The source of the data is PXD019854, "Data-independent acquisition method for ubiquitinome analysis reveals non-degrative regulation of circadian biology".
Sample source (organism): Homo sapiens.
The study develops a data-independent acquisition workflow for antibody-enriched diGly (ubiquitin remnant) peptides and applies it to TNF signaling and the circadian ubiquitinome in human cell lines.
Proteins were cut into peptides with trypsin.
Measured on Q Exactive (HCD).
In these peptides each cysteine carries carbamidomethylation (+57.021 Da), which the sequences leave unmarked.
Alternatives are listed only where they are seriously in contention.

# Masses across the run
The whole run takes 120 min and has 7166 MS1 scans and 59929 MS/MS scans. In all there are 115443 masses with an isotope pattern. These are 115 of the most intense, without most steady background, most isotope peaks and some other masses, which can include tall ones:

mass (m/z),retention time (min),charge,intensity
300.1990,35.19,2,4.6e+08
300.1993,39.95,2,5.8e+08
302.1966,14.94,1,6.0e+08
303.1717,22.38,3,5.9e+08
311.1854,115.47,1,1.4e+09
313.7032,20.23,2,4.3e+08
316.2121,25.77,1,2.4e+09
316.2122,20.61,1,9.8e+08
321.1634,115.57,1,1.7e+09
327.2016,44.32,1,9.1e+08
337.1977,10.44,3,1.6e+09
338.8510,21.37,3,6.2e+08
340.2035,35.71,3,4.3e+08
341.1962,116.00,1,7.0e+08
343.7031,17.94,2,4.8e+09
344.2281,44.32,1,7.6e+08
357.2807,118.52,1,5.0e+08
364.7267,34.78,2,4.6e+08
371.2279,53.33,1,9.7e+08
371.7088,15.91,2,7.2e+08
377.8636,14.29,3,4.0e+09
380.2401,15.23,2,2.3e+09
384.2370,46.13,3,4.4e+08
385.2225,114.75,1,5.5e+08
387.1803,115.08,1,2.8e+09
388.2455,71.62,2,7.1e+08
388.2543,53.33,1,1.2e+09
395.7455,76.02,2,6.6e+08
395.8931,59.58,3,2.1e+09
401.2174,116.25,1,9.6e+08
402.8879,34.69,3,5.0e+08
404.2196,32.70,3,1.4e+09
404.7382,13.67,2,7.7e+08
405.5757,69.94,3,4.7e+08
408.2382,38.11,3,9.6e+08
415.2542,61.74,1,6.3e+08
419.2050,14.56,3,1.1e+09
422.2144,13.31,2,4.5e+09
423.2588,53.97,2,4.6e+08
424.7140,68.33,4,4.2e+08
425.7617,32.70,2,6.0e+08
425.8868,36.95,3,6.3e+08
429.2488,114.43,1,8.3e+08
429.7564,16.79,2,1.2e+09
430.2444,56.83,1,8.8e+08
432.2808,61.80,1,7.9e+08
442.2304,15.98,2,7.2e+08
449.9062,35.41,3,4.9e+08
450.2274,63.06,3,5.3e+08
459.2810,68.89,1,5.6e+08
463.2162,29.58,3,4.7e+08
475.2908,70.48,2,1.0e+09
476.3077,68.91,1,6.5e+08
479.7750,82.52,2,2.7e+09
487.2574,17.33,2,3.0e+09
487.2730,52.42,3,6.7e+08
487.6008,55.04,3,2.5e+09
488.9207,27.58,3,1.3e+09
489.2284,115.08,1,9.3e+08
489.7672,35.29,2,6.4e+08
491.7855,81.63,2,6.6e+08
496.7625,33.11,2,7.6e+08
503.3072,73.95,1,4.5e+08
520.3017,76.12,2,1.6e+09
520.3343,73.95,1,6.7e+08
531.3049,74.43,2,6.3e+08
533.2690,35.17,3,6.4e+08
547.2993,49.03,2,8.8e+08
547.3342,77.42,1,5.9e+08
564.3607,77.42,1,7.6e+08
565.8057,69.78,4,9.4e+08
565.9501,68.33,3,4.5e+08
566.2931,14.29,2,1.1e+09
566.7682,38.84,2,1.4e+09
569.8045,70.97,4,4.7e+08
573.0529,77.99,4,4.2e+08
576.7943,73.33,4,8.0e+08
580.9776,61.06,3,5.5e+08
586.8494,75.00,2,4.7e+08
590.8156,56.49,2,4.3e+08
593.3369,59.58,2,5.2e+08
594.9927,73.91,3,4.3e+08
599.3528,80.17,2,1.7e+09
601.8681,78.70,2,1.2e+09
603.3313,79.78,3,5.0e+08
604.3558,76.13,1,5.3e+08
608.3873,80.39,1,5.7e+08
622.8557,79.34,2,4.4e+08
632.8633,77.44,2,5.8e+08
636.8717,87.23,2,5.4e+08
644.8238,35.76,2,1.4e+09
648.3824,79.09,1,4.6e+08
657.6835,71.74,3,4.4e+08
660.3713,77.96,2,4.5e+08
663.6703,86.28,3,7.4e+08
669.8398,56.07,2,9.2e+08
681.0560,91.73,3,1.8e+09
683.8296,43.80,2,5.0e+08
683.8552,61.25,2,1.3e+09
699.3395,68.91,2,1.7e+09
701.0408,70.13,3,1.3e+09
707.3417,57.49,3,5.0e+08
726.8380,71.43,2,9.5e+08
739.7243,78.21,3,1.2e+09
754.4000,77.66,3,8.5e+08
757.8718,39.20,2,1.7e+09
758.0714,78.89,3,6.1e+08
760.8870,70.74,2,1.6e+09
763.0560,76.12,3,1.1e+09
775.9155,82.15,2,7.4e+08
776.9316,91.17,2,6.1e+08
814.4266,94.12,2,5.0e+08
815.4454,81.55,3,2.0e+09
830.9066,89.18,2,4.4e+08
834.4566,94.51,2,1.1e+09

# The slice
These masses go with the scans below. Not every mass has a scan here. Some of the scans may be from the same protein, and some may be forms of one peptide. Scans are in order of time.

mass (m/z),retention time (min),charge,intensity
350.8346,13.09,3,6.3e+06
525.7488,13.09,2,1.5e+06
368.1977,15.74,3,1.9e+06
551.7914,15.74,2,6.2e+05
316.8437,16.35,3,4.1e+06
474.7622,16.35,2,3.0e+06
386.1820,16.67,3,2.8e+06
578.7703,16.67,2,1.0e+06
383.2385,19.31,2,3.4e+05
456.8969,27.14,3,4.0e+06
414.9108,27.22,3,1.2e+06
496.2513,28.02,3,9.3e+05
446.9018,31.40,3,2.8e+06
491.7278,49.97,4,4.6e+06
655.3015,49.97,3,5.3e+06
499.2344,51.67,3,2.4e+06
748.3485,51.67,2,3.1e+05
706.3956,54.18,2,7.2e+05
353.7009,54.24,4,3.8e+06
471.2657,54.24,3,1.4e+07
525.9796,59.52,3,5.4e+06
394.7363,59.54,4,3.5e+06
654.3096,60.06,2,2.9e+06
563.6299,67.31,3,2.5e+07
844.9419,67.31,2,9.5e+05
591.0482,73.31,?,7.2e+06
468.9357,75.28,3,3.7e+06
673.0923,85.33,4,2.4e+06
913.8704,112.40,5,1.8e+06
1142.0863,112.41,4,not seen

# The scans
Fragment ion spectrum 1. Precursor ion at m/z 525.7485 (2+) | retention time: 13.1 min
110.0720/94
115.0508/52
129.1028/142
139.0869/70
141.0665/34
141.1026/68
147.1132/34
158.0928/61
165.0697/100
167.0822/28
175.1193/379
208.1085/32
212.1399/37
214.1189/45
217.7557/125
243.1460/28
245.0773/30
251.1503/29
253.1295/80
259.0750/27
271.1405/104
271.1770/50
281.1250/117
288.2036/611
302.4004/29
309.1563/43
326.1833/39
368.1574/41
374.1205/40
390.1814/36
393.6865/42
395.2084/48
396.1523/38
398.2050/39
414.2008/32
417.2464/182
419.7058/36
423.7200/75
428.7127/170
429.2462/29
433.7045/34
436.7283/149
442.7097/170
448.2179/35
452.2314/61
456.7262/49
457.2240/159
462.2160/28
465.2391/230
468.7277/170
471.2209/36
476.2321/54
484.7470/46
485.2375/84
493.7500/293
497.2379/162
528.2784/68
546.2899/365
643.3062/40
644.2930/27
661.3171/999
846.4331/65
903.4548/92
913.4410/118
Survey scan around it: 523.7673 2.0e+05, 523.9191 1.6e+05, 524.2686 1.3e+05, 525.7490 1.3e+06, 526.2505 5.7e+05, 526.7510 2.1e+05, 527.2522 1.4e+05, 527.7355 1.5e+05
Labelled peaks: 175.1193 = y1 | 288.2036 = y2 | 417.2464 = y3 | 546.2899 = y4 | 661.3171 = y5 | 903.4548 = y6 | 452.2314 = y6^2 | 390.1814 = b2 | 158.0928 = y1-NH3 | 271.1770 = y2-NH3 | 528.2784 = y4-H2O | 643.3062 = y5-H2O | 644.2930 = y5-NH3 | 326.1833 = b2-CH4SO | 493.7500 = precursor-CH4SO^2 | 245.0773 = internal DE | 374.1205 = internal DEE
Match: M(ox)K(gg)DEELR
Match confidence: confident
Runners-up: n/a

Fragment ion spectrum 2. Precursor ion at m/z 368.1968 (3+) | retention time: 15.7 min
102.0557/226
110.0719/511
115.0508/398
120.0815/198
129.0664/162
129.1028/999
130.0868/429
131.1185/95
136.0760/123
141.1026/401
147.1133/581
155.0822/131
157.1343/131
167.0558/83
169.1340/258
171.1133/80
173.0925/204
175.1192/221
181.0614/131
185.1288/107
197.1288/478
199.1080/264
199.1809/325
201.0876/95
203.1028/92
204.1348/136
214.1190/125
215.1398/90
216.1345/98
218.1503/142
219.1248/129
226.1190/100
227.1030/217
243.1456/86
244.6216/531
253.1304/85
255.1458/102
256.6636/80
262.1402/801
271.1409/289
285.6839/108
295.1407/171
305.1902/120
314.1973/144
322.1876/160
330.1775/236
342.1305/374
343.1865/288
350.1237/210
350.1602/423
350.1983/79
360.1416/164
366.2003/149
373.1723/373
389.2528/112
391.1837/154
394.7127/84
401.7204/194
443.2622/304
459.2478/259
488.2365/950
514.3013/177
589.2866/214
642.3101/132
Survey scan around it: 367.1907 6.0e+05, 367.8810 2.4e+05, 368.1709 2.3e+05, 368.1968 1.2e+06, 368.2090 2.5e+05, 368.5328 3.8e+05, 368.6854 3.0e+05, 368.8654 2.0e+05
Labelled peaks: 147.1133 = y1 | 262.1402 = y2 | 391.1837 = y3 | 488.2365 = y4 | 244.6216 = y4^2 | 589.2866 = y5 | 330.1775 = b2 | 443.2622 = b3 | 514.3013 = b4 | 129.1028 = y1-H2O | 130.0868 = y1-NH3 | 373.1723 = y3-H2O | 642.3101 = y6-H2O | 342.1305 = internal PED | 102.0557 = immonium E
Match: SK(gg)LATPEDK
Match confidence: confident
Runners-up: n/a

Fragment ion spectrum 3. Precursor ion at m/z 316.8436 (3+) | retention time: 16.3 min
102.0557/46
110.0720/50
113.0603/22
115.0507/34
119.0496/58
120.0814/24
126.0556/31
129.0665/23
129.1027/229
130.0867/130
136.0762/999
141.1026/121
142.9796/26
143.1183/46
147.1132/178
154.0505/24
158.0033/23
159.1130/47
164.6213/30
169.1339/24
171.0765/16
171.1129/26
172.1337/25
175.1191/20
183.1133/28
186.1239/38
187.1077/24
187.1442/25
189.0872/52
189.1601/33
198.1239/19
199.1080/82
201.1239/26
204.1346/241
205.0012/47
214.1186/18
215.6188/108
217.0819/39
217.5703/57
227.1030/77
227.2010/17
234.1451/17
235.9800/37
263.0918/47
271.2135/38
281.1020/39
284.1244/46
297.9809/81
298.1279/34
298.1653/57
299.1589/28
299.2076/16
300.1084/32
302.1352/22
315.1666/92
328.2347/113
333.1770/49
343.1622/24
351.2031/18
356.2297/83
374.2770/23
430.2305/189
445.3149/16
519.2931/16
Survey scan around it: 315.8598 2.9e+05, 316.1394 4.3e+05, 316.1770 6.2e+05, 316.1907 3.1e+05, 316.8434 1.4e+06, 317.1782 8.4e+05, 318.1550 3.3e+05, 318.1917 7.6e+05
Labelled peaks: 147.1132 = y1 | 204.1346 = y2 | 333.1770 = y3 | 430.2305 = y4 | 215.6188 = y4^2 | 356.2297 = b2 | 519.2931 = b3 | 129.1027 = y1-H2O | 130.0867 = y1-NH3 | 186.1239 = y2-H2O | 187.1077 = y2-NH3 | 315.1666 = y3-H2O | 328.2347 = a2 | 199.1080 = internal PE-CO | 227.1030 = internal PE | 284.1244 = internal PEG | 102.0557 = immonium E | 136.0762 = immonium Y
Match: K(gg)LYPEGK
Match confidence: confident
Runners-up: n/a

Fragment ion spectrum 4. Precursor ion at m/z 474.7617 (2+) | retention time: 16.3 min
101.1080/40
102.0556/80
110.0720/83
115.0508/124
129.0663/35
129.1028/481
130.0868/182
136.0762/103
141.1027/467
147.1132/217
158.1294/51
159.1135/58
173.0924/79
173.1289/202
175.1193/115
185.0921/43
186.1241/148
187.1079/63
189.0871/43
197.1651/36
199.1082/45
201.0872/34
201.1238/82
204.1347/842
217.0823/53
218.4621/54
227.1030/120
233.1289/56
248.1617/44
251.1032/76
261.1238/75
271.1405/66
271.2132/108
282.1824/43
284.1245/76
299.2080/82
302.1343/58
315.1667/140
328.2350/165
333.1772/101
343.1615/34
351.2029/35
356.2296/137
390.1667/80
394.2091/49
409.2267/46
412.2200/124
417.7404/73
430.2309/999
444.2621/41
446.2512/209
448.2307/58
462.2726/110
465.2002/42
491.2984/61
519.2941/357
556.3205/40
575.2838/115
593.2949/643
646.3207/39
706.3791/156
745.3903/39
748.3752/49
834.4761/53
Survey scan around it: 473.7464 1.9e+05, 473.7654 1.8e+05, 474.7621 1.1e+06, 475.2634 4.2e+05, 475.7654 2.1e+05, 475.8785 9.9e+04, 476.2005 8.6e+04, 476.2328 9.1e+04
The same neutral mass as scan 3, in a different charge state and at about the same time. Recurring here: that scan's b2, b3, y1, y2, y3 and y4.
Labelled peaks: 147.1132 = y1 | 204.1347 = y2 | 333.1772 = y3 | 430.2309 = y4 | 593.2949 = y5 | 706.3791 = y6 | 356.2296 = b2 | 519.2941 = b3 | 745.3903 = b5 | 129.1028 = y1-H2O | 130.0868 = y1-NH3 | 186.1241 = y2-H2O | 187.1079 = y2-NH3 | 315.1667 = y3-H2O | 412.2200 = y4-H2O | 575.2838 = y5-H2O | 328.2350 = a2 | 491.2984 = a3 | 199.1082 = internal PE-CO | 227.1030 = internal PE | 233.1289 = internal YP-CO | 261.1238 = internal YP | 284.1245 = internal PEG | 390.1667 = internal YPE | 101.1080 = immonium K | 102.0556 = immonium E | 136.0762 = immonium Y
Match: K(gg)LYPEGK
Match confidence: confident
Runners-up: n/a

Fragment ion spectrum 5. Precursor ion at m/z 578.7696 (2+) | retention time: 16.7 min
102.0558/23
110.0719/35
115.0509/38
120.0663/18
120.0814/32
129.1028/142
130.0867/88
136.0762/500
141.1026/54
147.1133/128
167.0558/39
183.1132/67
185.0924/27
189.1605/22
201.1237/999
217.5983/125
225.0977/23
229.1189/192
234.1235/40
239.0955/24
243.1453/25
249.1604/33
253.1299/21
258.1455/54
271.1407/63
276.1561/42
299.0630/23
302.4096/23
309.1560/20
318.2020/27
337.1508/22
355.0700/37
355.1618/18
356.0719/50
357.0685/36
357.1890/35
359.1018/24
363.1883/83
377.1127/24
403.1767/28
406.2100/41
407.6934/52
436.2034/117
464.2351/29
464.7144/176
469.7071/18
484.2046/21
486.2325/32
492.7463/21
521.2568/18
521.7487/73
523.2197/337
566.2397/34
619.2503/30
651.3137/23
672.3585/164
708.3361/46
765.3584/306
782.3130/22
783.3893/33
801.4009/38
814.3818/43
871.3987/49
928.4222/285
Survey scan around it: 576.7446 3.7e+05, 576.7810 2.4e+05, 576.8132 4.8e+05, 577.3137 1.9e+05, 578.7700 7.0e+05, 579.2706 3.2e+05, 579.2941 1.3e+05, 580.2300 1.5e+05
Labelled peaks: 147.1133 = y1 | 276.1561 = y2 | 363.1883 = y3 | 523.2197 = y4 | 765.3584 = y5 | 928.4222 = y6 | 464.7144 = y6^2 | 521.2568 = y7^2 | 229.1189 = b2 | 129.1028 = y1-H2O | 130.0867 = y1-NH3 | 258.1455 = y2-H2O | 201.1237 = a2 | 359.1018 = internal CSE-H2O | 377.1127 = internal CSE | 403.1767 = internal K(gg)C | 406.2100 = internal YK(gg) | 566.2397 = internal YK(gg)C | 619.2503 = internal K(gg)CSE | 102.0558 = immonium E | 136.0762 = immonium Y
Match: DLYK(gg)CSEK
Match confidence: confident
Runners-up: n/a

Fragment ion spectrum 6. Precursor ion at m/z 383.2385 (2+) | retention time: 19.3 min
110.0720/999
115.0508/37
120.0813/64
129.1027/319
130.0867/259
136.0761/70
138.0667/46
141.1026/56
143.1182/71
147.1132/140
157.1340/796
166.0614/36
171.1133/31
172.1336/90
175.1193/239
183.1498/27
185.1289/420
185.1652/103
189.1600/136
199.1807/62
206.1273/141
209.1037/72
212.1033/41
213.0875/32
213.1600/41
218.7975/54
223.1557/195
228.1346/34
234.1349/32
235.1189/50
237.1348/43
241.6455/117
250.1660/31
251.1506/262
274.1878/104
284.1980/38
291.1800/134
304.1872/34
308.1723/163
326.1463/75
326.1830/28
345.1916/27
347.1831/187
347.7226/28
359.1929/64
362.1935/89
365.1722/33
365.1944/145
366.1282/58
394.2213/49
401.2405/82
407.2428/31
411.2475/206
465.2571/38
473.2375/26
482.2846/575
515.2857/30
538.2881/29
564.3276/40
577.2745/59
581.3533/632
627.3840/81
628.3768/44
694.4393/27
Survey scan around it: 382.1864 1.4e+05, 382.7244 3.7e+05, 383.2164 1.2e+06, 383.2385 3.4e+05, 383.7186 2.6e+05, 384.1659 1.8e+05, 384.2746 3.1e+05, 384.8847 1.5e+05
Labelled peaks: 175.1193 = y1 | 274.1878 = y2 | 411.2475 = y3 | 482.2846 = y4 | 241.6455 = y4^2 | 581.3533 = y5 | 291.1800 = y5^2 | 694.4393 = y6 | 347.7226 = y6^2 | 185.1289 = b2 | 284.1980 = b3 | 394.2213 = y3-NH3 | 465.2571 = y4-NH3 | 564.3276 = y5-NH3 | 157.1340 = a2 | 143.1182 = internal VA-CO | 171.1133 = internal VA | 185.1652 = internal LV-CO | 209.1037 = internal AH | 213.1600 = internal LV | 237.1348 = internal HV | 308.1723 = internal VAH | 407.2428 = internal VAHV | 110.0720 = immonium H
Match: ALVAHVR
Match confidence: fairly confident
Runners-up: n/a

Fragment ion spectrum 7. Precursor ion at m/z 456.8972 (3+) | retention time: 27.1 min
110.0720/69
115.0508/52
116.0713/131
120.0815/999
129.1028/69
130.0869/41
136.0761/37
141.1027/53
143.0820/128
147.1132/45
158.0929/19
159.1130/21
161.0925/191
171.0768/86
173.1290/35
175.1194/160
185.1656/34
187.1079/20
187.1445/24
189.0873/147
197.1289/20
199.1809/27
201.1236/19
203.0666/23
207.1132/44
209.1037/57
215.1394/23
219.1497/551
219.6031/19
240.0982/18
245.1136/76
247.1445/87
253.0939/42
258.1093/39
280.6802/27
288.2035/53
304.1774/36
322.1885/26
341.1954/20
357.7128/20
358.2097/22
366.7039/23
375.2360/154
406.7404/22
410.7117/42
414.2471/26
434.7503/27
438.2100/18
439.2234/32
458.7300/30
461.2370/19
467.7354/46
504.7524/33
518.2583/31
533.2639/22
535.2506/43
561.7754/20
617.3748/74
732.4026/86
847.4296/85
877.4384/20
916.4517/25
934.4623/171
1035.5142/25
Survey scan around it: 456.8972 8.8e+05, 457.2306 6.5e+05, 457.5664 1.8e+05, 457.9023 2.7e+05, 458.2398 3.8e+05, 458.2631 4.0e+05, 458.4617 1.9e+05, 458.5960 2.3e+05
Labelled peaks: 175.1194 = y1 | 288.2035 = y2 | 375.2360 = y3 | 617.3748 = y4 | 732.4026 = y5 | 366.7039 = y5^2 | 847.4296 = y6 | 934.4623 = y7 | 467.7354 = y7^2 | 1035.5142 = y8 | 518.2583 = y8^2 | 561.7754 = y9^2 | 247.1445 = b2 | 158.0929 = y1-NH3 | 358.2097 = y3-NH3 | 916.4517 = y7-H2O | 458.7300 = y7-H2O^2 | 219.1497 = a2 | 159.1130 = internal VS-CO | 161.0925 = internal ST-CO | 171.0768 = internal ST-H2O | 173.1290 = internal SL-CO | 187.1079 = internal VS | 189.0873 = internal ST | 201.1236 = internal SL | 203.0666 = internal SD | 120.0815 = immonium F
Match: FVSTSDDK(gg)SLR
Match confidence: confident
Runners-up: n/a

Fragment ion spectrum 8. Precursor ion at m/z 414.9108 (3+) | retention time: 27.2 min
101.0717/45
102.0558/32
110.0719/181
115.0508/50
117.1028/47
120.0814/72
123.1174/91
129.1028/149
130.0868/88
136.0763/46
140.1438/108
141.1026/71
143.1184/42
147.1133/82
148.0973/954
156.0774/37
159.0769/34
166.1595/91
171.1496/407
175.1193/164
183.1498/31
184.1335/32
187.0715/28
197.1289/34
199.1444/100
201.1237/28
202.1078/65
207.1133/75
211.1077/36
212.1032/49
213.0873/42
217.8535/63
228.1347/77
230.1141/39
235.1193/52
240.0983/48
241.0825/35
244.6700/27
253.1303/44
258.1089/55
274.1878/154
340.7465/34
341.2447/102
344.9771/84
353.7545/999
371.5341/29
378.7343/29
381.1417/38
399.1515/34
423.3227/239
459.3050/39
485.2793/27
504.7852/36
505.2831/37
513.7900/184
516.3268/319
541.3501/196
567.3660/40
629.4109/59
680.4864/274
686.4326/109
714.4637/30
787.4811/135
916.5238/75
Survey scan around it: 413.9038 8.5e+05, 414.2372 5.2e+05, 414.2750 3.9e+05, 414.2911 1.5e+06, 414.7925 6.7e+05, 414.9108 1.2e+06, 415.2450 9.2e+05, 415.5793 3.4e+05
Labelled peaks: 175.1193 = y1 | 274.1878 = y2 | 516.3268 = y3 | 629.4109 = y4 | 686.4326 = y5 | 787.4811 = y6 | 916.5238 = y7 | 199.1444 = b2 | 513.7900 = y8-H2O^2 | 171.1496 = a2 | 101.0717 = immonium Q | 102.0558 = immonium E
Match: VVQETGIK(gg)VR
Match confidence: confident
Runners-up: n/a

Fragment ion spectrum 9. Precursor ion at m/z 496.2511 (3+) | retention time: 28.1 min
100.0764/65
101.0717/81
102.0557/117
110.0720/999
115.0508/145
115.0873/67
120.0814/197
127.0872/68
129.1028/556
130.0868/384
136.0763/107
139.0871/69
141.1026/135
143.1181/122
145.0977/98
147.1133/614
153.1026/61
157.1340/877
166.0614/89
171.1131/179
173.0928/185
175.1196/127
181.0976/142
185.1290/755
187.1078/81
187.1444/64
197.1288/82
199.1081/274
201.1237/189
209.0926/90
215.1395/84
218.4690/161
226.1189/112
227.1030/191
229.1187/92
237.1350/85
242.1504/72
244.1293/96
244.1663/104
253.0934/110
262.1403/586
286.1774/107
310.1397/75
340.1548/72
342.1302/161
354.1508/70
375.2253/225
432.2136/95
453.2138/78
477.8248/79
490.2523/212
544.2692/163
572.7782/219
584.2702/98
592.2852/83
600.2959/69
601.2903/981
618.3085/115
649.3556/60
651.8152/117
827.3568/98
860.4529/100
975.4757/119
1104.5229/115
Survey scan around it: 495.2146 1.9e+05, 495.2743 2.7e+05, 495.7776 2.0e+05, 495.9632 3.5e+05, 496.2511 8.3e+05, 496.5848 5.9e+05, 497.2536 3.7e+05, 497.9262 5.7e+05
Labelled peaks: 147.1133 = y1 | 262.1403 = y2 | 375.2253 = y3 | 490.2523 = y4 | 618.3085 = y5 | 860.4529 = y6 | 975.4757 = y7 | 1104.5229 = y8 | 601.2903 = y9^2 | 651.8152 = y10^2 | 185.1290 = b2 | 286.1774 = b3 | 129.1028 = y1-H2O | 130.0868 = y1-NH3 | 244.1293 = y2-H2O | 600.2959 = y5-H2O | 592.2852 = y9-H2O^2 | 157.1340 = a2 | 145.0977 = internal AT-CO | 171.1131 = internal TP-CO | 173.0928 = internal AT | 181.0976 = internal TP-H2O | 199.1081 = internal TP | 201.1237 = internal DI-CO | 209.0926 = internal PE-H2O | 227.1030 = internal PE | 229.1187 = internal DI | 342.1302 = internal PED | 584.2702 = internal PEDK(gg) | 827.3568 = internal PEDK(gg)QD | 101.0717 = immonium Q | 102.0557 = immonium E
Match: LATPEDK(gg)QDIDK
Match confidence: confident
Runners-up: n/a

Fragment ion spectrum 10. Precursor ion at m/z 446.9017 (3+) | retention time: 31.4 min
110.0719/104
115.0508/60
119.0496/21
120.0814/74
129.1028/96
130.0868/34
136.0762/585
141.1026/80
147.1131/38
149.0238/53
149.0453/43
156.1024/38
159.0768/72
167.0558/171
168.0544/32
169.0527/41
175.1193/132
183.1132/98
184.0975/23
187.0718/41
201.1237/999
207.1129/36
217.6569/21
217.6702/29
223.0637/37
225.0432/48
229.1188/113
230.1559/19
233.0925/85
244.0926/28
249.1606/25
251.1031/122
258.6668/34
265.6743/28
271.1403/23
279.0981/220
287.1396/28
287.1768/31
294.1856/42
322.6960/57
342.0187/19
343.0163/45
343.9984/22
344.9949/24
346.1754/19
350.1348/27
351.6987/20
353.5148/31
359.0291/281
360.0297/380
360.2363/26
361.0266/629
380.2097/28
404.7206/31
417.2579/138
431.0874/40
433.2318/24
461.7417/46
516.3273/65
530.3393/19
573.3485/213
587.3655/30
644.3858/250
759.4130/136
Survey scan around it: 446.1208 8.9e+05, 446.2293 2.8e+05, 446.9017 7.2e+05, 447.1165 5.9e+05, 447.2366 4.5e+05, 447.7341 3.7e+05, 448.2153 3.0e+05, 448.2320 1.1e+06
Labelled peaks: 175.1193 = y1 | 360.2363 = y3 | 516.3273 = y4 | 258.6668 = y4^2 | 644.3858 = y5 | 322.6960 = y5^2 | 759.4130 = y6 | 380.2097 = y6^2 | 120.0814 = immonium F
Match: VFDAFDQRGKR
Match confidence: doubtful
Runners-up: n/a

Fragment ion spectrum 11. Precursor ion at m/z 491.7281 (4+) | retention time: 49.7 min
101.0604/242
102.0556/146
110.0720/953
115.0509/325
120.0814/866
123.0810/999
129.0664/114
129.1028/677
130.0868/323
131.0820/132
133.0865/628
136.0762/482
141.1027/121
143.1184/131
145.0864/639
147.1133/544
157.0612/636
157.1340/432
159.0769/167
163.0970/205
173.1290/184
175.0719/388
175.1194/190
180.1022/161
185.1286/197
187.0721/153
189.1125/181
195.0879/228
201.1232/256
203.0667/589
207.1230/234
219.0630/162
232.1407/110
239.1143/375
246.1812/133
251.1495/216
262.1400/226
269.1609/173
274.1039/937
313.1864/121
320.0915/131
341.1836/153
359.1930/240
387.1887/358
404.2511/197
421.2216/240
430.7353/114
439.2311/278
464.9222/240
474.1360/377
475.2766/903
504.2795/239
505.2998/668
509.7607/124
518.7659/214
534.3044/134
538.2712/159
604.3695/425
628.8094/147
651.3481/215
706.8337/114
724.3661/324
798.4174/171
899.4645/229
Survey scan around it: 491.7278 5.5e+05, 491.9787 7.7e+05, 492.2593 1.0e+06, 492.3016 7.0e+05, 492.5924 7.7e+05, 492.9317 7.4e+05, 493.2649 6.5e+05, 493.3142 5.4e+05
Labelled peaks: 147.1133 = y1 | 262.1400 = y2 | 504.2795 = y3 | 651.3481 = y4 | 798.4174 = y5 | 899.4645 = y6 | 518.7659 = y7^2 | 628.8094 = y9^2 | 203.0667 = b2 | 274.1039 = b3 | 387.1887 = b4 | 129.1028 = y1-H2O | 130.0868 = y1-NH3 | 509.7607 = y7-H2O^2 | 538.2712 = y8-H2O^2 | 706.8337 = y11-H2O^2 | 175.0719 = a2 | 359.1930 = a4 | 110.0720 = immonium H | 120.0814 = immonium F | 136.0762 = immonium Y
Match: SDALM(ox)SSYGHTFFK(gg)DK
Match confidence: confident
Runners-up: n/a
Apparently also in the isolation window: HTLSIGDM(ox)VTGTVK (3+, m/z 492.26): 239.1143 = b2 | 246.1812 = y2 | 404.2511 = y4 | 439.2311 = b4 | 505.2998 = y5 | 604.3695 = y6 | 724.3661 = b7

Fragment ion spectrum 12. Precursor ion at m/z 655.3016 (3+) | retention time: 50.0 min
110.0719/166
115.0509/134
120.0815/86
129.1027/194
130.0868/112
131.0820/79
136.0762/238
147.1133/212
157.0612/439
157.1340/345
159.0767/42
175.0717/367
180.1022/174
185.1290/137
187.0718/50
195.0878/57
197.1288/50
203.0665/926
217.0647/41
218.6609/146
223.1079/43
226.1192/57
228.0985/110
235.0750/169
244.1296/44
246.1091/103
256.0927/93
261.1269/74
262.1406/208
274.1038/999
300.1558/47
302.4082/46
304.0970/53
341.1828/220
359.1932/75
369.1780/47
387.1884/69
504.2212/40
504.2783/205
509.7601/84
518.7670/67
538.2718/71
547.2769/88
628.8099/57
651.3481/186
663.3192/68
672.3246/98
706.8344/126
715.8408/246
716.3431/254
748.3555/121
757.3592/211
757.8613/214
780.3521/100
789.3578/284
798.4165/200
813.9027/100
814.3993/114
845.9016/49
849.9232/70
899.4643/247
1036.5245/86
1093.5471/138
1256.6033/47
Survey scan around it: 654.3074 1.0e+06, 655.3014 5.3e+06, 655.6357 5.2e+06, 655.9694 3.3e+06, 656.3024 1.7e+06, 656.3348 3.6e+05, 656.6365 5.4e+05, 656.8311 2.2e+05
Same neutral mass as scan 11, at another charge and at about the same time. The peaks in common include that scan's y1, y2, y3, y4, y5, y6, y7^2 and y9^2.
Labelled peaks: 147.1133 = y1 | 262.1406 = y2 | 504.2783 = y3 | 651.3481 = y4 | 798.4165 = y5 | 899.4643 = y6 | 1036.5245 = y7 | 518.7670 = y7^2 | 1093.5471 = y8 | 547.2769 = y8^2 | 1256.6033 = y9 | 628.8099 = y9^2 | 672.3246 = y10^2 | 715.8408 = y11^2 | 789.3578 = y12^2 | 845.9016 = y13^2 | 203.0665 = b2 | 274.1038 = b3 | 387.1884 = b4 | 129.1027 = y1-H2O | 130.0868 = y1-NH3 | 244.1296 = y2-H2O | 509.7601 = y7-H2O^2 | 538.2718 = y8-H2O^2 | 663.3192 = y10-H2O^2 | 706.8344 = y11-H2O^2 | 757.3592 = y12-CH4SO^2 | 780.3521 = y12-H2O^2 | 813.9027 = y13-CH4SO^2 | 256.0927 = b3-H2O | 369.1780 = b4-H2O | 175.0717 = a2 | 246.1091 = a3 | 359.1932 = a4 | 157.1340 = internal AL-CO | 159.0767 = internal DA-CO | 185.1290 = internal AL | 187.0718 = internal DA | 195.0878 = internal GH | 217.0647 = internal M(ox)S-H2O | 235.0750 = internal M(ox)S | 261.1269 = internal LM(ox) | 300.1558 = internal DAL | 110.0719 = immonium H | 120.0815 = immonium F | 136.0762 = immonium Y | 716.3431 = y11^2+i | 757.8613 = y12-CH4SO^2+i | 814.3993 = y13-CH4SO^2+i
Match: SDALM(ox)SSYGHTFFK(gg)DK
Match confidence: confident
Runners-up: n/a

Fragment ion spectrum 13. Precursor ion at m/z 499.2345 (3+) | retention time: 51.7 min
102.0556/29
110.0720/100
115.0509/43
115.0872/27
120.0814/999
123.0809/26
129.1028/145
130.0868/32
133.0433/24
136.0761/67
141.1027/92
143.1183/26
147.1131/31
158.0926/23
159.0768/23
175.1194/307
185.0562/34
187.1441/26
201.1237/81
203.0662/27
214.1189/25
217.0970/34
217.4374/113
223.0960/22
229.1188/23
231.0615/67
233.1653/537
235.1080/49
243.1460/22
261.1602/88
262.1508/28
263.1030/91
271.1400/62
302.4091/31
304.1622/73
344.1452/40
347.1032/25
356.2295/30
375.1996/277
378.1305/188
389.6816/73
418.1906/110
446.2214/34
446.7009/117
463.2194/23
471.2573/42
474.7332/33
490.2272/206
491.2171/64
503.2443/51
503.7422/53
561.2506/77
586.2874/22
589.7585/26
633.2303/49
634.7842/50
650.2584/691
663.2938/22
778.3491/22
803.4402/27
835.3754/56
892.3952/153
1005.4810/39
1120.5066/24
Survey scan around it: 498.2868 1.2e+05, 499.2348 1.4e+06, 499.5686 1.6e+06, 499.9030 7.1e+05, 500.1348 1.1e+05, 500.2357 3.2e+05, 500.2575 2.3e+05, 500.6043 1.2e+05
Labelled peaks: 175.1194 = y1 | 304.1622 = y2 | 375.1996 = y3 | 490.2272 = y4 | 650.2584 = y5 | 892.3952 = y6 | 446.7009 = y6^2 | 1005.4810 = y7 | 503.2443 = y7^2 | 1120.5066 = y8 | 261.1602 = b2 | 491.2171 = b4 | 503.7422 = b7^2 | 561.2506 = b8^2 | 158.0926 = y1-NH3 | 633.2303 = y5-NH3 | 586.2874 = b5-H2O | 233.1653 = a2 | 463.2194 = a4 | 201.1237 = internal DL-CO | 203.0662 = internal DD-CO | 229.1188 = internal DL | 231.0615 = internal DD | 235.1080 = internal FD-CO | 263.1030 = internal FD | 344.1452 = internal DDL | 347.1032 = internal CDA | 356.2295 = internal LK(gg) | 378.1305 = internal FDD | 471.2573 = internal DLK(gg) | 102.0556 = immonium E | 120.0814 = immonium F | 133.0433 = immonium C(cam)
Match: LFDDLK(gg)CDAER
Match confidence: confident
Runners-up: n/a

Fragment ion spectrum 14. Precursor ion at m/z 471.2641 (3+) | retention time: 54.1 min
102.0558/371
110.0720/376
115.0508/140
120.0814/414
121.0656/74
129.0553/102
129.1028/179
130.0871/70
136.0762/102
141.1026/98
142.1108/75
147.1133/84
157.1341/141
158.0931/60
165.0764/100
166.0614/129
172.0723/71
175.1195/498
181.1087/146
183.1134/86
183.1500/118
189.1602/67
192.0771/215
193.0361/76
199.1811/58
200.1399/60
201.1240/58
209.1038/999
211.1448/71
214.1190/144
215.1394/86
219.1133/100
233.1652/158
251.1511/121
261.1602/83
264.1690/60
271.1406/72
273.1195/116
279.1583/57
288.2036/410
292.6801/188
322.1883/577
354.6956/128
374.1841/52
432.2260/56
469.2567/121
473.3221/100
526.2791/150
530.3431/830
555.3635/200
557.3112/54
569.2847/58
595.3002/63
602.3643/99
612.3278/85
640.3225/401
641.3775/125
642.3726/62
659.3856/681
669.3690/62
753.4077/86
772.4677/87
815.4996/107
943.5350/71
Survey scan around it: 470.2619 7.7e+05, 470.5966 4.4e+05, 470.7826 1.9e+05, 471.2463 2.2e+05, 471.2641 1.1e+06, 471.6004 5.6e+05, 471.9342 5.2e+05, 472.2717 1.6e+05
Labelled peaks: 175.1195 = y1 | 288.2036 = y2 | 530.3431 = y3 | 659.3856 = y4 | 772.4677 = y5 | 943.5350 = y7 | 209.1038 = b2 | 322.1883 = b3 | 469.2567 = b4 | 526.2791 = b5 | 640.3225 = b6 | 753.4077 = b7 | 158.0931 = y1-NH3 | 641.3775 = y4-H2O | 181.1087 = a2 | 612.3278 = a6 | 172.0723 = internal GN | 233.1652 = internal LF-CO | 251.1511 = internal HL | 261.1602 = internal LF | 432.2260 = internal LFGN | 102.0558 = immonium E | 110.0720 = immonium H | 120.0814 = immonium F
Match: AHLFGNLEK(gg)LR
Match confidence: confident
Runners-up: n/a

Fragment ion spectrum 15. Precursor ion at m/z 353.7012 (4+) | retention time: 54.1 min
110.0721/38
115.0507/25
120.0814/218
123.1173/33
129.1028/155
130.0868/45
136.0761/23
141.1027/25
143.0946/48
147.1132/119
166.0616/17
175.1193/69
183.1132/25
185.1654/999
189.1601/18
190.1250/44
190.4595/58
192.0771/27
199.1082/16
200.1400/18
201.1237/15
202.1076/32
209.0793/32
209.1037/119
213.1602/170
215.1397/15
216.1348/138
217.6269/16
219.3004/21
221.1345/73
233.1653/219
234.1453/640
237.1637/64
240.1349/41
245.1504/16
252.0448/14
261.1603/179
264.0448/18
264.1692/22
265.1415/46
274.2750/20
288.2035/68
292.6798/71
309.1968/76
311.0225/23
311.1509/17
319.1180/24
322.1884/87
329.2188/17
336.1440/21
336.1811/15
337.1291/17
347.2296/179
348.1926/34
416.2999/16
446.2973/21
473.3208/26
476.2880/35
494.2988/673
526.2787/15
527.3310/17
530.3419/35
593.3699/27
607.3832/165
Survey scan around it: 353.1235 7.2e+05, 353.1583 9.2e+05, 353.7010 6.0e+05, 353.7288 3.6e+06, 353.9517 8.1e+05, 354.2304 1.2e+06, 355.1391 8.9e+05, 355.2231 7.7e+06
The same neutral mass as scan 14, in a different charge state and at about the same time. Recurring here: scan 14's b2, b3, b5, y1, y2 and y3.
Labelled peaks: 175.1193 = y1 | 288.2035 = y2 | 530.3419 = y3 | 209.1037 = b2 | 322.1884 = b3 | 526.2787 = b5 | 110.0721 = immonium H | 120.0814 = immonium F
Match: AHLFGNLEK(gg)LR
Match confidence: fairly confident
Runners-up: n/a

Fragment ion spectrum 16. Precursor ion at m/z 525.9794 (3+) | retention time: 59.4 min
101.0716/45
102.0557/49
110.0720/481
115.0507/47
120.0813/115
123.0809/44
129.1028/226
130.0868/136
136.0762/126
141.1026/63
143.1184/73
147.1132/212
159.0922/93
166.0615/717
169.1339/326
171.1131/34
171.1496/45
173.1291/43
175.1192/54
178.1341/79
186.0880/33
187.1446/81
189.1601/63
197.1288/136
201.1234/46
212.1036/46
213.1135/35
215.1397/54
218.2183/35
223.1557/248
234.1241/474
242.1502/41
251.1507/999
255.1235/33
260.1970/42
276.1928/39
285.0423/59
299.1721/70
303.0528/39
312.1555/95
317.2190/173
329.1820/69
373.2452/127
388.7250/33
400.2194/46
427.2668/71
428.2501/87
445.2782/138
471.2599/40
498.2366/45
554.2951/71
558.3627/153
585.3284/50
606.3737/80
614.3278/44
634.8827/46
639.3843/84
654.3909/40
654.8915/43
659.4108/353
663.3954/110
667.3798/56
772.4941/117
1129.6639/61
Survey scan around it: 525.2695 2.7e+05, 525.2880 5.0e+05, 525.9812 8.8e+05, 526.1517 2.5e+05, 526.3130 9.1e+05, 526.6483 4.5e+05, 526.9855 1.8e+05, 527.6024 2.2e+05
Labelled peaks: 147.1132 = y1 | 260.1970 = y2 | 317.2190 = y3 | 445.2782 = y4 | 558.3627 = y5 | 659.4108 = y6 | 772.4941 = y7 | 1129.6639 = y9 | 663.3954 = y11^2 | 251.1507 = b2 | 129.1028 = y1-H2O | 130.0868 = y1-NH3 | 427.2668 = y4-H2O | 428.2501 = y4-NH3 | 654.3909 = y11-H2O^2 | 223.1557 = a2 | 143.1184 = internal GL-CO | 169.1339 = internal PV-CO | 171.1131 = internal GL | 186.0880 = internal QG | 187.1446 = internal LT-CO | 197.1288 = internal PV | 215.1397 = internal LT | 242.1502 = internal IQ | 299.1721 = internal IQG | 312.1555 = internal PVD | 400.2194 = internal TIQG | 471.2599 = internal DK(gg)L | 554.2951 = internal PVDK(gg) | 667.3798 = internal PVDK(gg)L | 101.0716 = immonium Q | 110.0720 = immonium H | 654.8915 = y11-H2O^2+i
Match: IHPVDK(gg)LTIQGLK
Match confidence: confident
Runners-up: n/a

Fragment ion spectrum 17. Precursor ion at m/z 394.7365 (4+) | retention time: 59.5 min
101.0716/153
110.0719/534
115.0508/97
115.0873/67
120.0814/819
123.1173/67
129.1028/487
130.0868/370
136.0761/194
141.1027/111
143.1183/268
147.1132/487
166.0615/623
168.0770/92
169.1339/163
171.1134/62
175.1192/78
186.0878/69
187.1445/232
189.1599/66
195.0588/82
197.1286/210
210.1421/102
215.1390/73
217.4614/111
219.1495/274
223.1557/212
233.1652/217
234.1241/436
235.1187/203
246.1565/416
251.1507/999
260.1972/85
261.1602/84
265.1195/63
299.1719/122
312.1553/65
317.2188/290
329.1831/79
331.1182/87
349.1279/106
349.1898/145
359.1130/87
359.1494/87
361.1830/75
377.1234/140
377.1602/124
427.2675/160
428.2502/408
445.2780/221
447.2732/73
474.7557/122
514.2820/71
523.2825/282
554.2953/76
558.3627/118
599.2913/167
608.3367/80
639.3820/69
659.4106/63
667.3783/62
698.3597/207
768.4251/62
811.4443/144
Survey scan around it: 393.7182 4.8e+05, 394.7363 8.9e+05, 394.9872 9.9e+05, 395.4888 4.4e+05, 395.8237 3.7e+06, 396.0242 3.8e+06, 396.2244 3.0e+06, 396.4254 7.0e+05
Same neutral mass as scan 16, in a different charge state and at about the same time. Shared peaks include that scan's b2, y1, y2, y3, y4, y5 and y6.
Labelled peaks: 147.1132 = y1 | 260.1972 = y2 | 317.2188 = y3 | 445.2780 = y4 | 558.3627 = y5 | 659.4106 = y6 | 251.1507 = b2 | 447.2732 = b4 | 129.1028 = y1-H2O | 130.0868 = y1-NH3 | 427.2675 = y4-H2O | 428.2502 = y4-NH3 | 223.1557 = a2 | 299.1719 = internal IQG | 312.1553 = internal PVD | 554.2953 = internal PVDK(gg) | 667.3783 = internal PVDK(gg)L | 768.4251 = internal PVDK(gg)LT | 101.0716 = immonium Q | 110.0719 = immonium H
Match: IHPVDK(gg)LTIQGLK
Match confidence: confident
Runners-up: n/a

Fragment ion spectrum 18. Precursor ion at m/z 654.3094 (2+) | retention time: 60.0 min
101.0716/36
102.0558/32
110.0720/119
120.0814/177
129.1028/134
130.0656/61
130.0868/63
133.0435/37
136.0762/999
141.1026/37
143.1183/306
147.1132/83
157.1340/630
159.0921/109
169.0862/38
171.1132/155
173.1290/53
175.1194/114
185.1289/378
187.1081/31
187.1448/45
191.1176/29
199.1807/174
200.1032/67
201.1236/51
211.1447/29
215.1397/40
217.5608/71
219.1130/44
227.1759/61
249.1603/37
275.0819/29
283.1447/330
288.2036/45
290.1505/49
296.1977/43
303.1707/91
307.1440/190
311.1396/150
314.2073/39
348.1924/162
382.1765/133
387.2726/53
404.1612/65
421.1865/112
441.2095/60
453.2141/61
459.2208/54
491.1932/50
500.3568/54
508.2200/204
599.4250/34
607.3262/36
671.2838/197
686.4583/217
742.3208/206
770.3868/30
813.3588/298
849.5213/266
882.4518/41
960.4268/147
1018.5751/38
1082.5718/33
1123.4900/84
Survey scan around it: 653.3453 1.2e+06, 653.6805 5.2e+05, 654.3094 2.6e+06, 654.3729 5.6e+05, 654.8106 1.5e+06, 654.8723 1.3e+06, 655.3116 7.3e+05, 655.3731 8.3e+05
Labelled peaks: 147.1132 = y1 | 307.1440 = y2 | 421.1865 = y3 | 508.2200 = y4 | 671.2838 = y5 | 742.3208 = y6 | 813.3588 = y7 | 960.4268 = y8 | 1123.4900 = y9 | 185.1289 = b2 | 348.1924 = b3 | 129.1028 = y1-H2O | 130.0868 = y1-NH3 | 404.1612 = y3-NH3 | 491.1932 = y4-NH3 | 157.1340 = a2 | 191.1176 = internal FA-CO | 219.1130 = internal FA | 275.0819 = internal NC | 283.1447 = internal YF-CO | 290.1505 = internal FAA | 311.1396 = internal YF | 382.1765 = internal YFA | 453.2141 = internal YFAA | 120.0814 = immonium F | 133.0435 = immonium C(cam) | 136.0762 = immonium Y
Match: AIYFAAYSNCK
Match confidence: confident
Runners-up: n/a

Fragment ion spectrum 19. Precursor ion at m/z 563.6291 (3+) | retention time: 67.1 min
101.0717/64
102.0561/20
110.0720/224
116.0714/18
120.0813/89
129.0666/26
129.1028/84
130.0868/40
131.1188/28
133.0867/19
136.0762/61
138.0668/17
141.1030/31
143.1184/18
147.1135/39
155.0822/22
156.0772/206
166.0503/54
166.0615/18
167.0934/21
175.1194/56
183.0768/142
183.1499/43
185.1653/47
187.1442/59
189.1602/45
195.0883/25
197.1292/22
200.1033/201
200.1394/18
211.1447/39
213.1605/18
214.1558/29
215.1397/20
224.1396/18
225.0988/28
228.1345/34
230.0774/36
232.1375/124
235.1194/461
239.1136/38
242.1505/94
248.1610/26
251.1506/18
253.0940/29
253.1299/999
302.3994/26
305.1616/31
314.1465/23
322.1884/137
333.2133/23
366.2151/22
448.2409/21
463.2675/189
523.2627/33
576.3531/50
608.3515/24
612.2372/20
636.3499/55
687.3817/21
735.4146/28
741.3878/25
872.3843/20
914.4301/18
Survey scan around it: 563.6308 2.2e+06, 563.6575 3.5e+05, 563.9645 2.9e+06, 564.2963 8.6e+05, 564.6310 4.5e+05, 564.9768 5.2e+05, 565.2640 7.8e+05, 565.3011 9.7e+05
Labelled peaks: 156.0772 = y1 | 253.1299 = y2 | 366.2151 = y3 | 463.2675 = y4 | 232.1375 = y4^2 | 576.3531 = y5 | 200.1033 = b2 | 314.1465 = b3 | 872.3843 = b7 | 138.0668 = y1-H2O | 235.1194 = y2-H2O | 687.3817 = y6-NH3 | 183.0768 = b2-NH3 | 612.2372 = b6-H2O | 183.1499 = internal IP-CO | 211.1447 = internal IP | 214.1558 = internal LQ-CO | 230.0774 = internal ND | 242.1505 = internal LQ | 101.0717 = immonium Q | 110.0720 = immonium H
Match: AQNDNSK(gg)LQIPIPH
Match confidence: confident
Runners-up: n/a

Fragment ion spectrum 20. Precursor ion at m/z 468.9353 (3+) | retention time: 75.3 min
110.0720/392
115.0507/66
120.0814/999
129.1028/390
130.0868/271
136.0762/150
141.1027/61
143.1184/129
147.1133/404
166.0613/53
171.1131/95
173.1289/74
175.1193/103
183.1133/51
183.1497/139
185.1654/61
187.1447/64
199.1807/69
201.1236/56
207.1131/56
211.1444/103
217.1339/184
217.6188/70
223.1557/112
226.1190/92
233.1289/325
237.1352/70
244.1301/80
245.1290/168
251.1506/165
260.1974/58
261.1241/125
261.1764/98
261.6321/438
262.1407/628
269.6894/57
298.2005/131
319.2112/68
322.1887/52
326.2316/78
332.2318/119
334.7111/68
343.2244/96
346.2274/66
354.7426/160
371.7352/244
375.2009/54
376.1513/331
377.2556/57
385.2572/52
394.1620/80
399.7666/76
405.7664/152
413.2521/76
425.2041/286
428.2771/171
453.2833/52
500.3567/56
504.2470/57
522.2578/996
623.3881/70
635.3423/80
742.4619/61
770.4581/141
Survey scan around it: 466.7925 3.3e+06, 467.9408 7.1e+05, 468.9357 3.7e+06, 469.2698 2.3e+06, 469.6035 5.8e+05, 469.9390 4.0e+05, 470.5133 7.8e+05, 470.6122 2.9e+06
Labelled peaks: 147.1133 = y1 | 262.1407 = y2 | 425.2041 = y3 | 522.2578 = y4 | 261.6321 = y4^2 | 635.3423 = y5 | 245.1290 = b2 | 770.4581 = b6 | 129.1028 = y1-H2O | 130.0868 = y1-NH3 | 244.1301 = y2-H2O | 504.2470 = y4-H2O | 217.1339 = a2 | 742.4619 = a6 | 143.1184 = internal GL-CO | 171.1131 = internal GL | 183.1497 = internal PL-CO | 211.1444 = internal PL | 233.1289 = internal PY-CO | 261.1241 = internal PY | 376.1513 = internal PYD | 413.2521 = internal LK(gg)G | 453.2833 = internal PLK(gg) | 623.3881 = internal PLK(gg)GL | 120.0814 = immonium F | 136.0762 = immonium Y
Match: FPLK(gg)GLLPYDK
Match confidence: confident
Runners-up: n/a

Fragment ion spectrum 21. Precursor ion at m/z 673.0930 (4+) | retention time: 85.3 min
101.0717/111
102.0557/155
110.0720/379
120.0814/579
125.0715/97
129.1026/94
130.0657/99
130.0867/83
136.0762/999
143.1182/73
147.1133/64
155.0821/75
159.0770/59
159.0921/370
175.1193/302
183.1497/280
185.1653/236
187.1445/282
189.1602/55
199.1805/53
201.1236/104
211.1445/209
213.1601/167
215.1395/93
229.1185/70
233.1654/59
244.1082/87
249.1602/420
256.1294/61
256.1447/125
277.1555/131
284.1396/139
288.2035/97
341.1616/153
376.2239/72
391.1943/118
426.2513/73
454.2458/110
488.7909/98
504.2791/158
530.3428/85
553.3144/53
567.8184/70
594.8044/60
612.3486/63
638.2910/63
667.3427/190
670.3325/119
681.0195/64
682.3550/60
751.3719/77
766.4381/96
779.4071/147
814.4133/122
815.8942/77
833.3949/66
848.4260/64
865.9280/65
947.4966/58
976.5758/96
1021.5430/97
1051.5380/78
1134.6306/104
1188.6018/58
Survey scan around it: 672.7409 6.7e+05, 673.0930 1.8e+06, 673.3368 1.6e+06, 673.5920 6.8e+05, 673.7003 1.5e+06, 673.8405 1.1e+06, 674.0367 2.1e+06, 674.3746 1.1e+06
Labelled peaks: 175.1193 = y1 | 288.2035 = y2 | 530.3428 = y3 | 1051.5380 = y7 | 1188.6018 = y8 | 594.8044 = y8^2 | 751.3719 = y11^2 | 815.8942 = y12^2 | 277.1555 = b2 | 249.1602 = a2 | 185.1653 = internal IV-CO | 201.1236 = internal VE-CO | 213.1601 = internal IV | 229.1185 = internal VE | 244.1082 = internal WG | 256.1447 = internal PW-CO | 284.1396 = internal PW | 341.1616 = internal PWG | 454.2458 = internal PWGI | 553.3144 = internal PWGIV | 682.3550 = internal PWGIVE | 101.0717 = immonium Q | 102.0557 = immonium E | 110.0720 = immonium H | 120.0814 = immonium F | 136.0762 = immonium Y | 159.0921 = immonium W
Match: LYPWGIVEVENQAHCDFVK(gg)LR isolated at M+2
Match confidence: fairly confident
Runners-up: n/a

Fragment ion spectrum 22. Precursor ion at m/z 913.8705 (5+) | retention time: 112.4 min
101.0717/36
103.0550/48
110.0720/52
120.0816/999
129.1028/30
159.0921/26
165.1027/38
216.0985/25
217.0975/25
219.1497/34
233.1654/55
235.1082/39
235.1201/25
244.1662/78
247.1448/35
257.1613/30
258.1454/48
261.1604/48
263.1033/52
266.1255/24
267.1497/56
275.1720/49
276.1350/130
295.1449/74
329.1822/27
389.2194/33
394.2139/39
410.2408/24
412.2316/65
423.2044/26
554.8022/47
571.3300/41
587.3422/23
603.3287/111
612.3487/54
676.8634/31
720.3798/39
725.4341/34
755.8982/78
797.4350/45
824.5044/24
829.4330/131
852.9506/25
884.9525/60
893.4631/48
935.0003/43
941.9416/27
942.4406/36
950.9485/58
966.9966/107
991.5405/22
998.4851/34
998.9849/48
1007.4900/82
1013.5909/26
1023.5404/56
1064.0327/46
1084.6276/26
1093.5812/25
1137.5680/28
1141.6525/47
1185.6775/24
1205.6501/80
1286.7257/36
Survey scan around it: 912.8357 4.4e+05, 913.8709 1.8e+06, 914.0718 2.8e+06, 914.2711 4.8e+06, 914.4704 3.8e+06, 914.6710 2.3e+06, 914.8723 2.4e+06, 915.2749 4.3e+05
Labelled peaks: 275.1720 = y2 | 412.2316 = y3 | 612.3487 = y5 | 725.4341 = y6 | 824.5044 = y7 | 554.8022 = y9^2 | 1205.6501 = y10 | 603.3287 = y10^2 | 676.8634 = y11^2 | 720.3798 = y12^2 | 755.8982 = y13^2 | 829.4330 = y14^2 | 893.4631 = y15^2 | 966.9966 = y16^2 | 1023.5404 = y17^2 | 263.1033 = b2 | 950.9485 = b17^2 | 1007.4900 = b18^2 | 1064.0327 = b19^2 | 1137.5680 = b20^2 | 129.1028 = y1-H2O | 257.1613 = y2-H2O | 258.1454 = y2-NH3 | 1141.6525 = y10-CH4SO | 571.3300 = y10-CH4SO^2 | 797.4350 = y14-CH4SO^2 | 884.9525 = y15-NH3^2 | 935.0003 = y16-CH4SO^2 | 991.5405 = y17-CH4SO^2 | 941.9416 = b17-H2O^2 | 942.4406 = b17-NH3^2 | 998.4851 = b18-H2O^2 | 998.9849 = b18-NH3^2 | 235.1082 = a2 | 216.0985 = internal SQ | 219.1497 = internal FV-CO | 233.1654 = internal IF-CO | 235.1201 = internal PH | 247.1448 = internal FV | 261.1604 = internal IF | 266.1255 = internal QH | 267.1497 = internal FF-CO | 276.1350 = internal FQ | 295.1449 = internal FF | 329.1822 = internal SQL | 389.2194 = internal LFQ | 394.2139 = internal FFV | 423.2044 = internal FQF | 101.0717 = immonium Q | 110.0720 = immonium H | 120.0816 = immonium F | 159.0921 = immonium W
Match: FDDGGTSQLLWQHLSSQLIFFVLFQFASFPHM(ox)VLSLHQK
Match confidence: confident
Runners-up: n/a

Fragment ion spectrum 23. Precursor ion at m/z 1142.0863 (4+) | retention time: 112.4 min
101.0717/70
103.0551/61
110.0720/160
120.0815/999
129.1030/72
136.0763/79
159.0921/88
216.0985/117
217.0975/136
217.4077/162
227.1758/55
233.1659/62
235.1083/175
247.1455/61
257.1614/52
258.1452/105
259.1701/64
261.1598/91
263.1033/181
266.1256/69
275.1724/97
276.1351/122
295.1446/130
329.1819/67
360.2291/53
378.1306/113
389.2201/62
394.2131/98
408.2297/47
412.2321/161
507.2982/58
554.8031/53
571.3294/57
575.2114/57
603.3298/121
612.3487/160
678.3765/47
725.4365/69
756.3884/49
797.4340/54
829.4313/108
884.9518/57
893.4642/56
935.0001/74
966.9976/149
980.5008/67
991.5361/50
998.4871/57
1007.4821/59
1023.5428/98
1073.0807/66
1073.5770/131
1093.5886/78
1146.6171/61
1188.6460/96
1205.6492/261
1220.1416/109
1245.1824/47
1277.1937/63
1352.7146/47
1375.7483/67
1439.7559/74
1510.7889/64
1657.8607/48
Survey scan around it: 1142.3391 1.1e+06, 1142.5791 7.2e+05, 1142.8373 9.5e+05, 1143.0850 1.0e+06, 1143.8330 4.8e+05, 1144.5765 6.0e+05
Same neutral mass as scan 22, in a different charge state and at about the same time. Recurring here: scan 22's y6, y9^2, y10, y10^2, y14^2, y15^2, y16^2 and y17^2.
Labelled peaks: 275.1724 = y2 | 412.2321 = y3 | 612.3487 = y5 | 725.4365 = y6 | 554.8031 = y9^2 | 1205.6492 = y10 | 603.3298 = y10^2 | 1352.7146 = y11 | 1439.7559 = y12 | 1510.7889 = y13 | 1657.8607 = y14 | 829.4313 = y14^2 | 893.4642 = y15^2 | 966.9976 = y16^2 | 1023.5428 = y17^2 | 1073.0807 = y18^2 | 1146.6171 = y19^2 | 1220.1416 = y20^2 | 263.1033 = b2 | 378.1306 = b3 | 1007.4821 = b18^2 | 129.1030 = y1-H2O | 257.1614 = y2-H2O | 258.1452 = y2-NH3 | 571.3294 = y10-CH4SO^2 | 1375.7483 = y12-CH4SO | 797.4340 = y14-CH4SO^2 | 884.9518 = y15-NH3^2 | 935.0001 = y16-CH4SO^2 | 991.5361 = y17-CH4SO^2 | 575.2114 = b6-H2O | 998.4871 = b18-H2O^2 | 235.1083 = a2 | 216.0985 = internal SQ | 227.1758 = internal LL | 233.1659 = internal IF-CO | 247.1455 = internal FV | 261.1598 = internal IF | 266.1256 = internal QH | 276.1351 = internal FQ | 295.1446 = internal FF | 329.1819 = internal SQL | 360.2291 = internal FVL | 389.2201 = internal LFQ | 394.2131 = internal FFV | 408.2297 = internal IFF | 507.2982 = internal IFFV | 101.0717 = immonium Q | 110.0720 = immonium H | 120.0815 = immonium F | 159.0921 = immonium W | 1073.5770 = y18^2+i
Match: FDDGGTSQLLWQHLSSQLIFFVLFQFASFPHM(ox)VLSLHQK
Match confidence: confident
Runners-up: n/a

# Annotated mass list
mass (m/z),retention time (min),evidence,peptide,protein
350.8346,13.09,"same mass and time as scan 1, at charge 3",M(ox)K(gg)DEELR,SEPTIN5
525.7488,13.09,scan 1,M(ox)K(gg)DEELR,SEPTIN5
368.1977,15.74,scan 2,SK(gg)LATPEDK,SEPTIN5
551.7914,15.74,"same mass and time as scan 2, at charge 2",SK(gg)LATPEDK,SEPTIN5
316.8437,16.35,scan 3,K(gg)LYPEGK,MED23
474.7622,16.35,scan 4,K(gg)LYPEGK,MED23
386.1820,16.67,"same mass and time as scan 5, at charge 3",DLYK(gg)CSEK,UNC45A
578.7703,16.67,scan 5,DLYK(gg)CSEK,UNC45A
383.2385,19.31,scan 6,ALVAHVR,MED23
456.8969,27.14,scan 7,FVSTSDDK(gg)SLR,CDC40
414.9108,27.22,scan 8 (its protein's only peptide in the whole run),VVQETGIK(gg)VR,INTS6 (rests on one peptide)
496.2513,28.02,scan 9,LATPEDK(gg)QDIDK,SEPTIN5
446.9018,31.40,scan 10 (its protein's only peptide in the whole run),VFDAFDQRGKR (only a guess),"HABP4, if the peptide is right (rests on one peptide)"
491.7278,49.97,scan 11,SDALM(ox)SSYGHTFFK(gg)DK,PLEKHG4
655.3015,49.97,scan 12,SDALM(ox)SSYGHTFFK(gg)DK,PLEKHG4
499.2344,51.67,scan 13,LFDDLK(gg)CDAER,UNC45A
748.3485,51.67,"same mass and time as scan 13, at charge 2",LFDDLK(gg)CDAER,UNC45A
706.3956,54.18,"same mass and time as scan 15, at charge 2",AHLFGNLEK(gg)LR,PLEKHG4
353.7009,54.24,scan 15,AHLFGNLEK(gg)LR,PLEKHG4
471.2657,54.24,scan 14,AHLFGNLEK(gg)LR,PLEKHG4
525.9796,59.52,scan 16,IHPVDK(gg)LTIQGLK,ACO2
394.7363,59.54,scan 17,IHPVDK(gg)LTIQGLK,ACO2
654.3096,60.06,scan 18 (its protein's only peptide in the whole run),AIYFAAYSNCK,SLC25A36 (rests on one peptide)
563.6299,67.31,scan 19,AQNDNSK(gg)LQIPIPH,MED23
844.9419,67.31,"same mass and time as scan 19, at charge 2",AQNDNSK(gg)LQIPIPH,MED23
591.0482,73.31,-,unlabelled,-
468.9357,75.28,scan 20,FPLK(gg)GLLPYDK,MED23
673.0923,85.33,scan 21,LYPWGIVEVENQAHCDFVK(gg)LR isolated at M+2,SEPTIN5
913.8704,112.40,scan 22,FDDGGTSQLLWQHLSSQLIFFVLFQFASFPHM(ox)VLSLHQK,MED23
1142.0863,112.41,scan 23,FDDGGTSQLLWQHLSSQLIFFVLFQFASFPHM(ox)VLSLHQK,MED23

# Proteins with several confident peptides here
- Scans 1, 2, 9 and 21: 4 peptides of Septin-5 (SEPTIN5, Q99719). These scans cover residues 9-22, 264-284 and 347-353 of its 369 residues.
- Scans 3, 4, 6, 19, 20, 22 and 23: 5 peptides of Mediator of RNA polymerase II transcription subunit 23 (MED23, Q9ULK4). These scans cover residues 189-195, 250-260, 321-359, 436-449 and 818-824 of its 1368 residues.
- Scans 5 and 13: 2 peptides of Protein unc-45 homolog A (UNC45A, Q9H3U1). These scans cover residues 378-388 and 484-491 of its 944 residues.
- Scans 11, 12, 14 and 15: 2 peptides of Puratrophin-1 (PLEKHG4, Q58EX7). These scans cover residues 776-786 and 831-846 of its 1191 residues.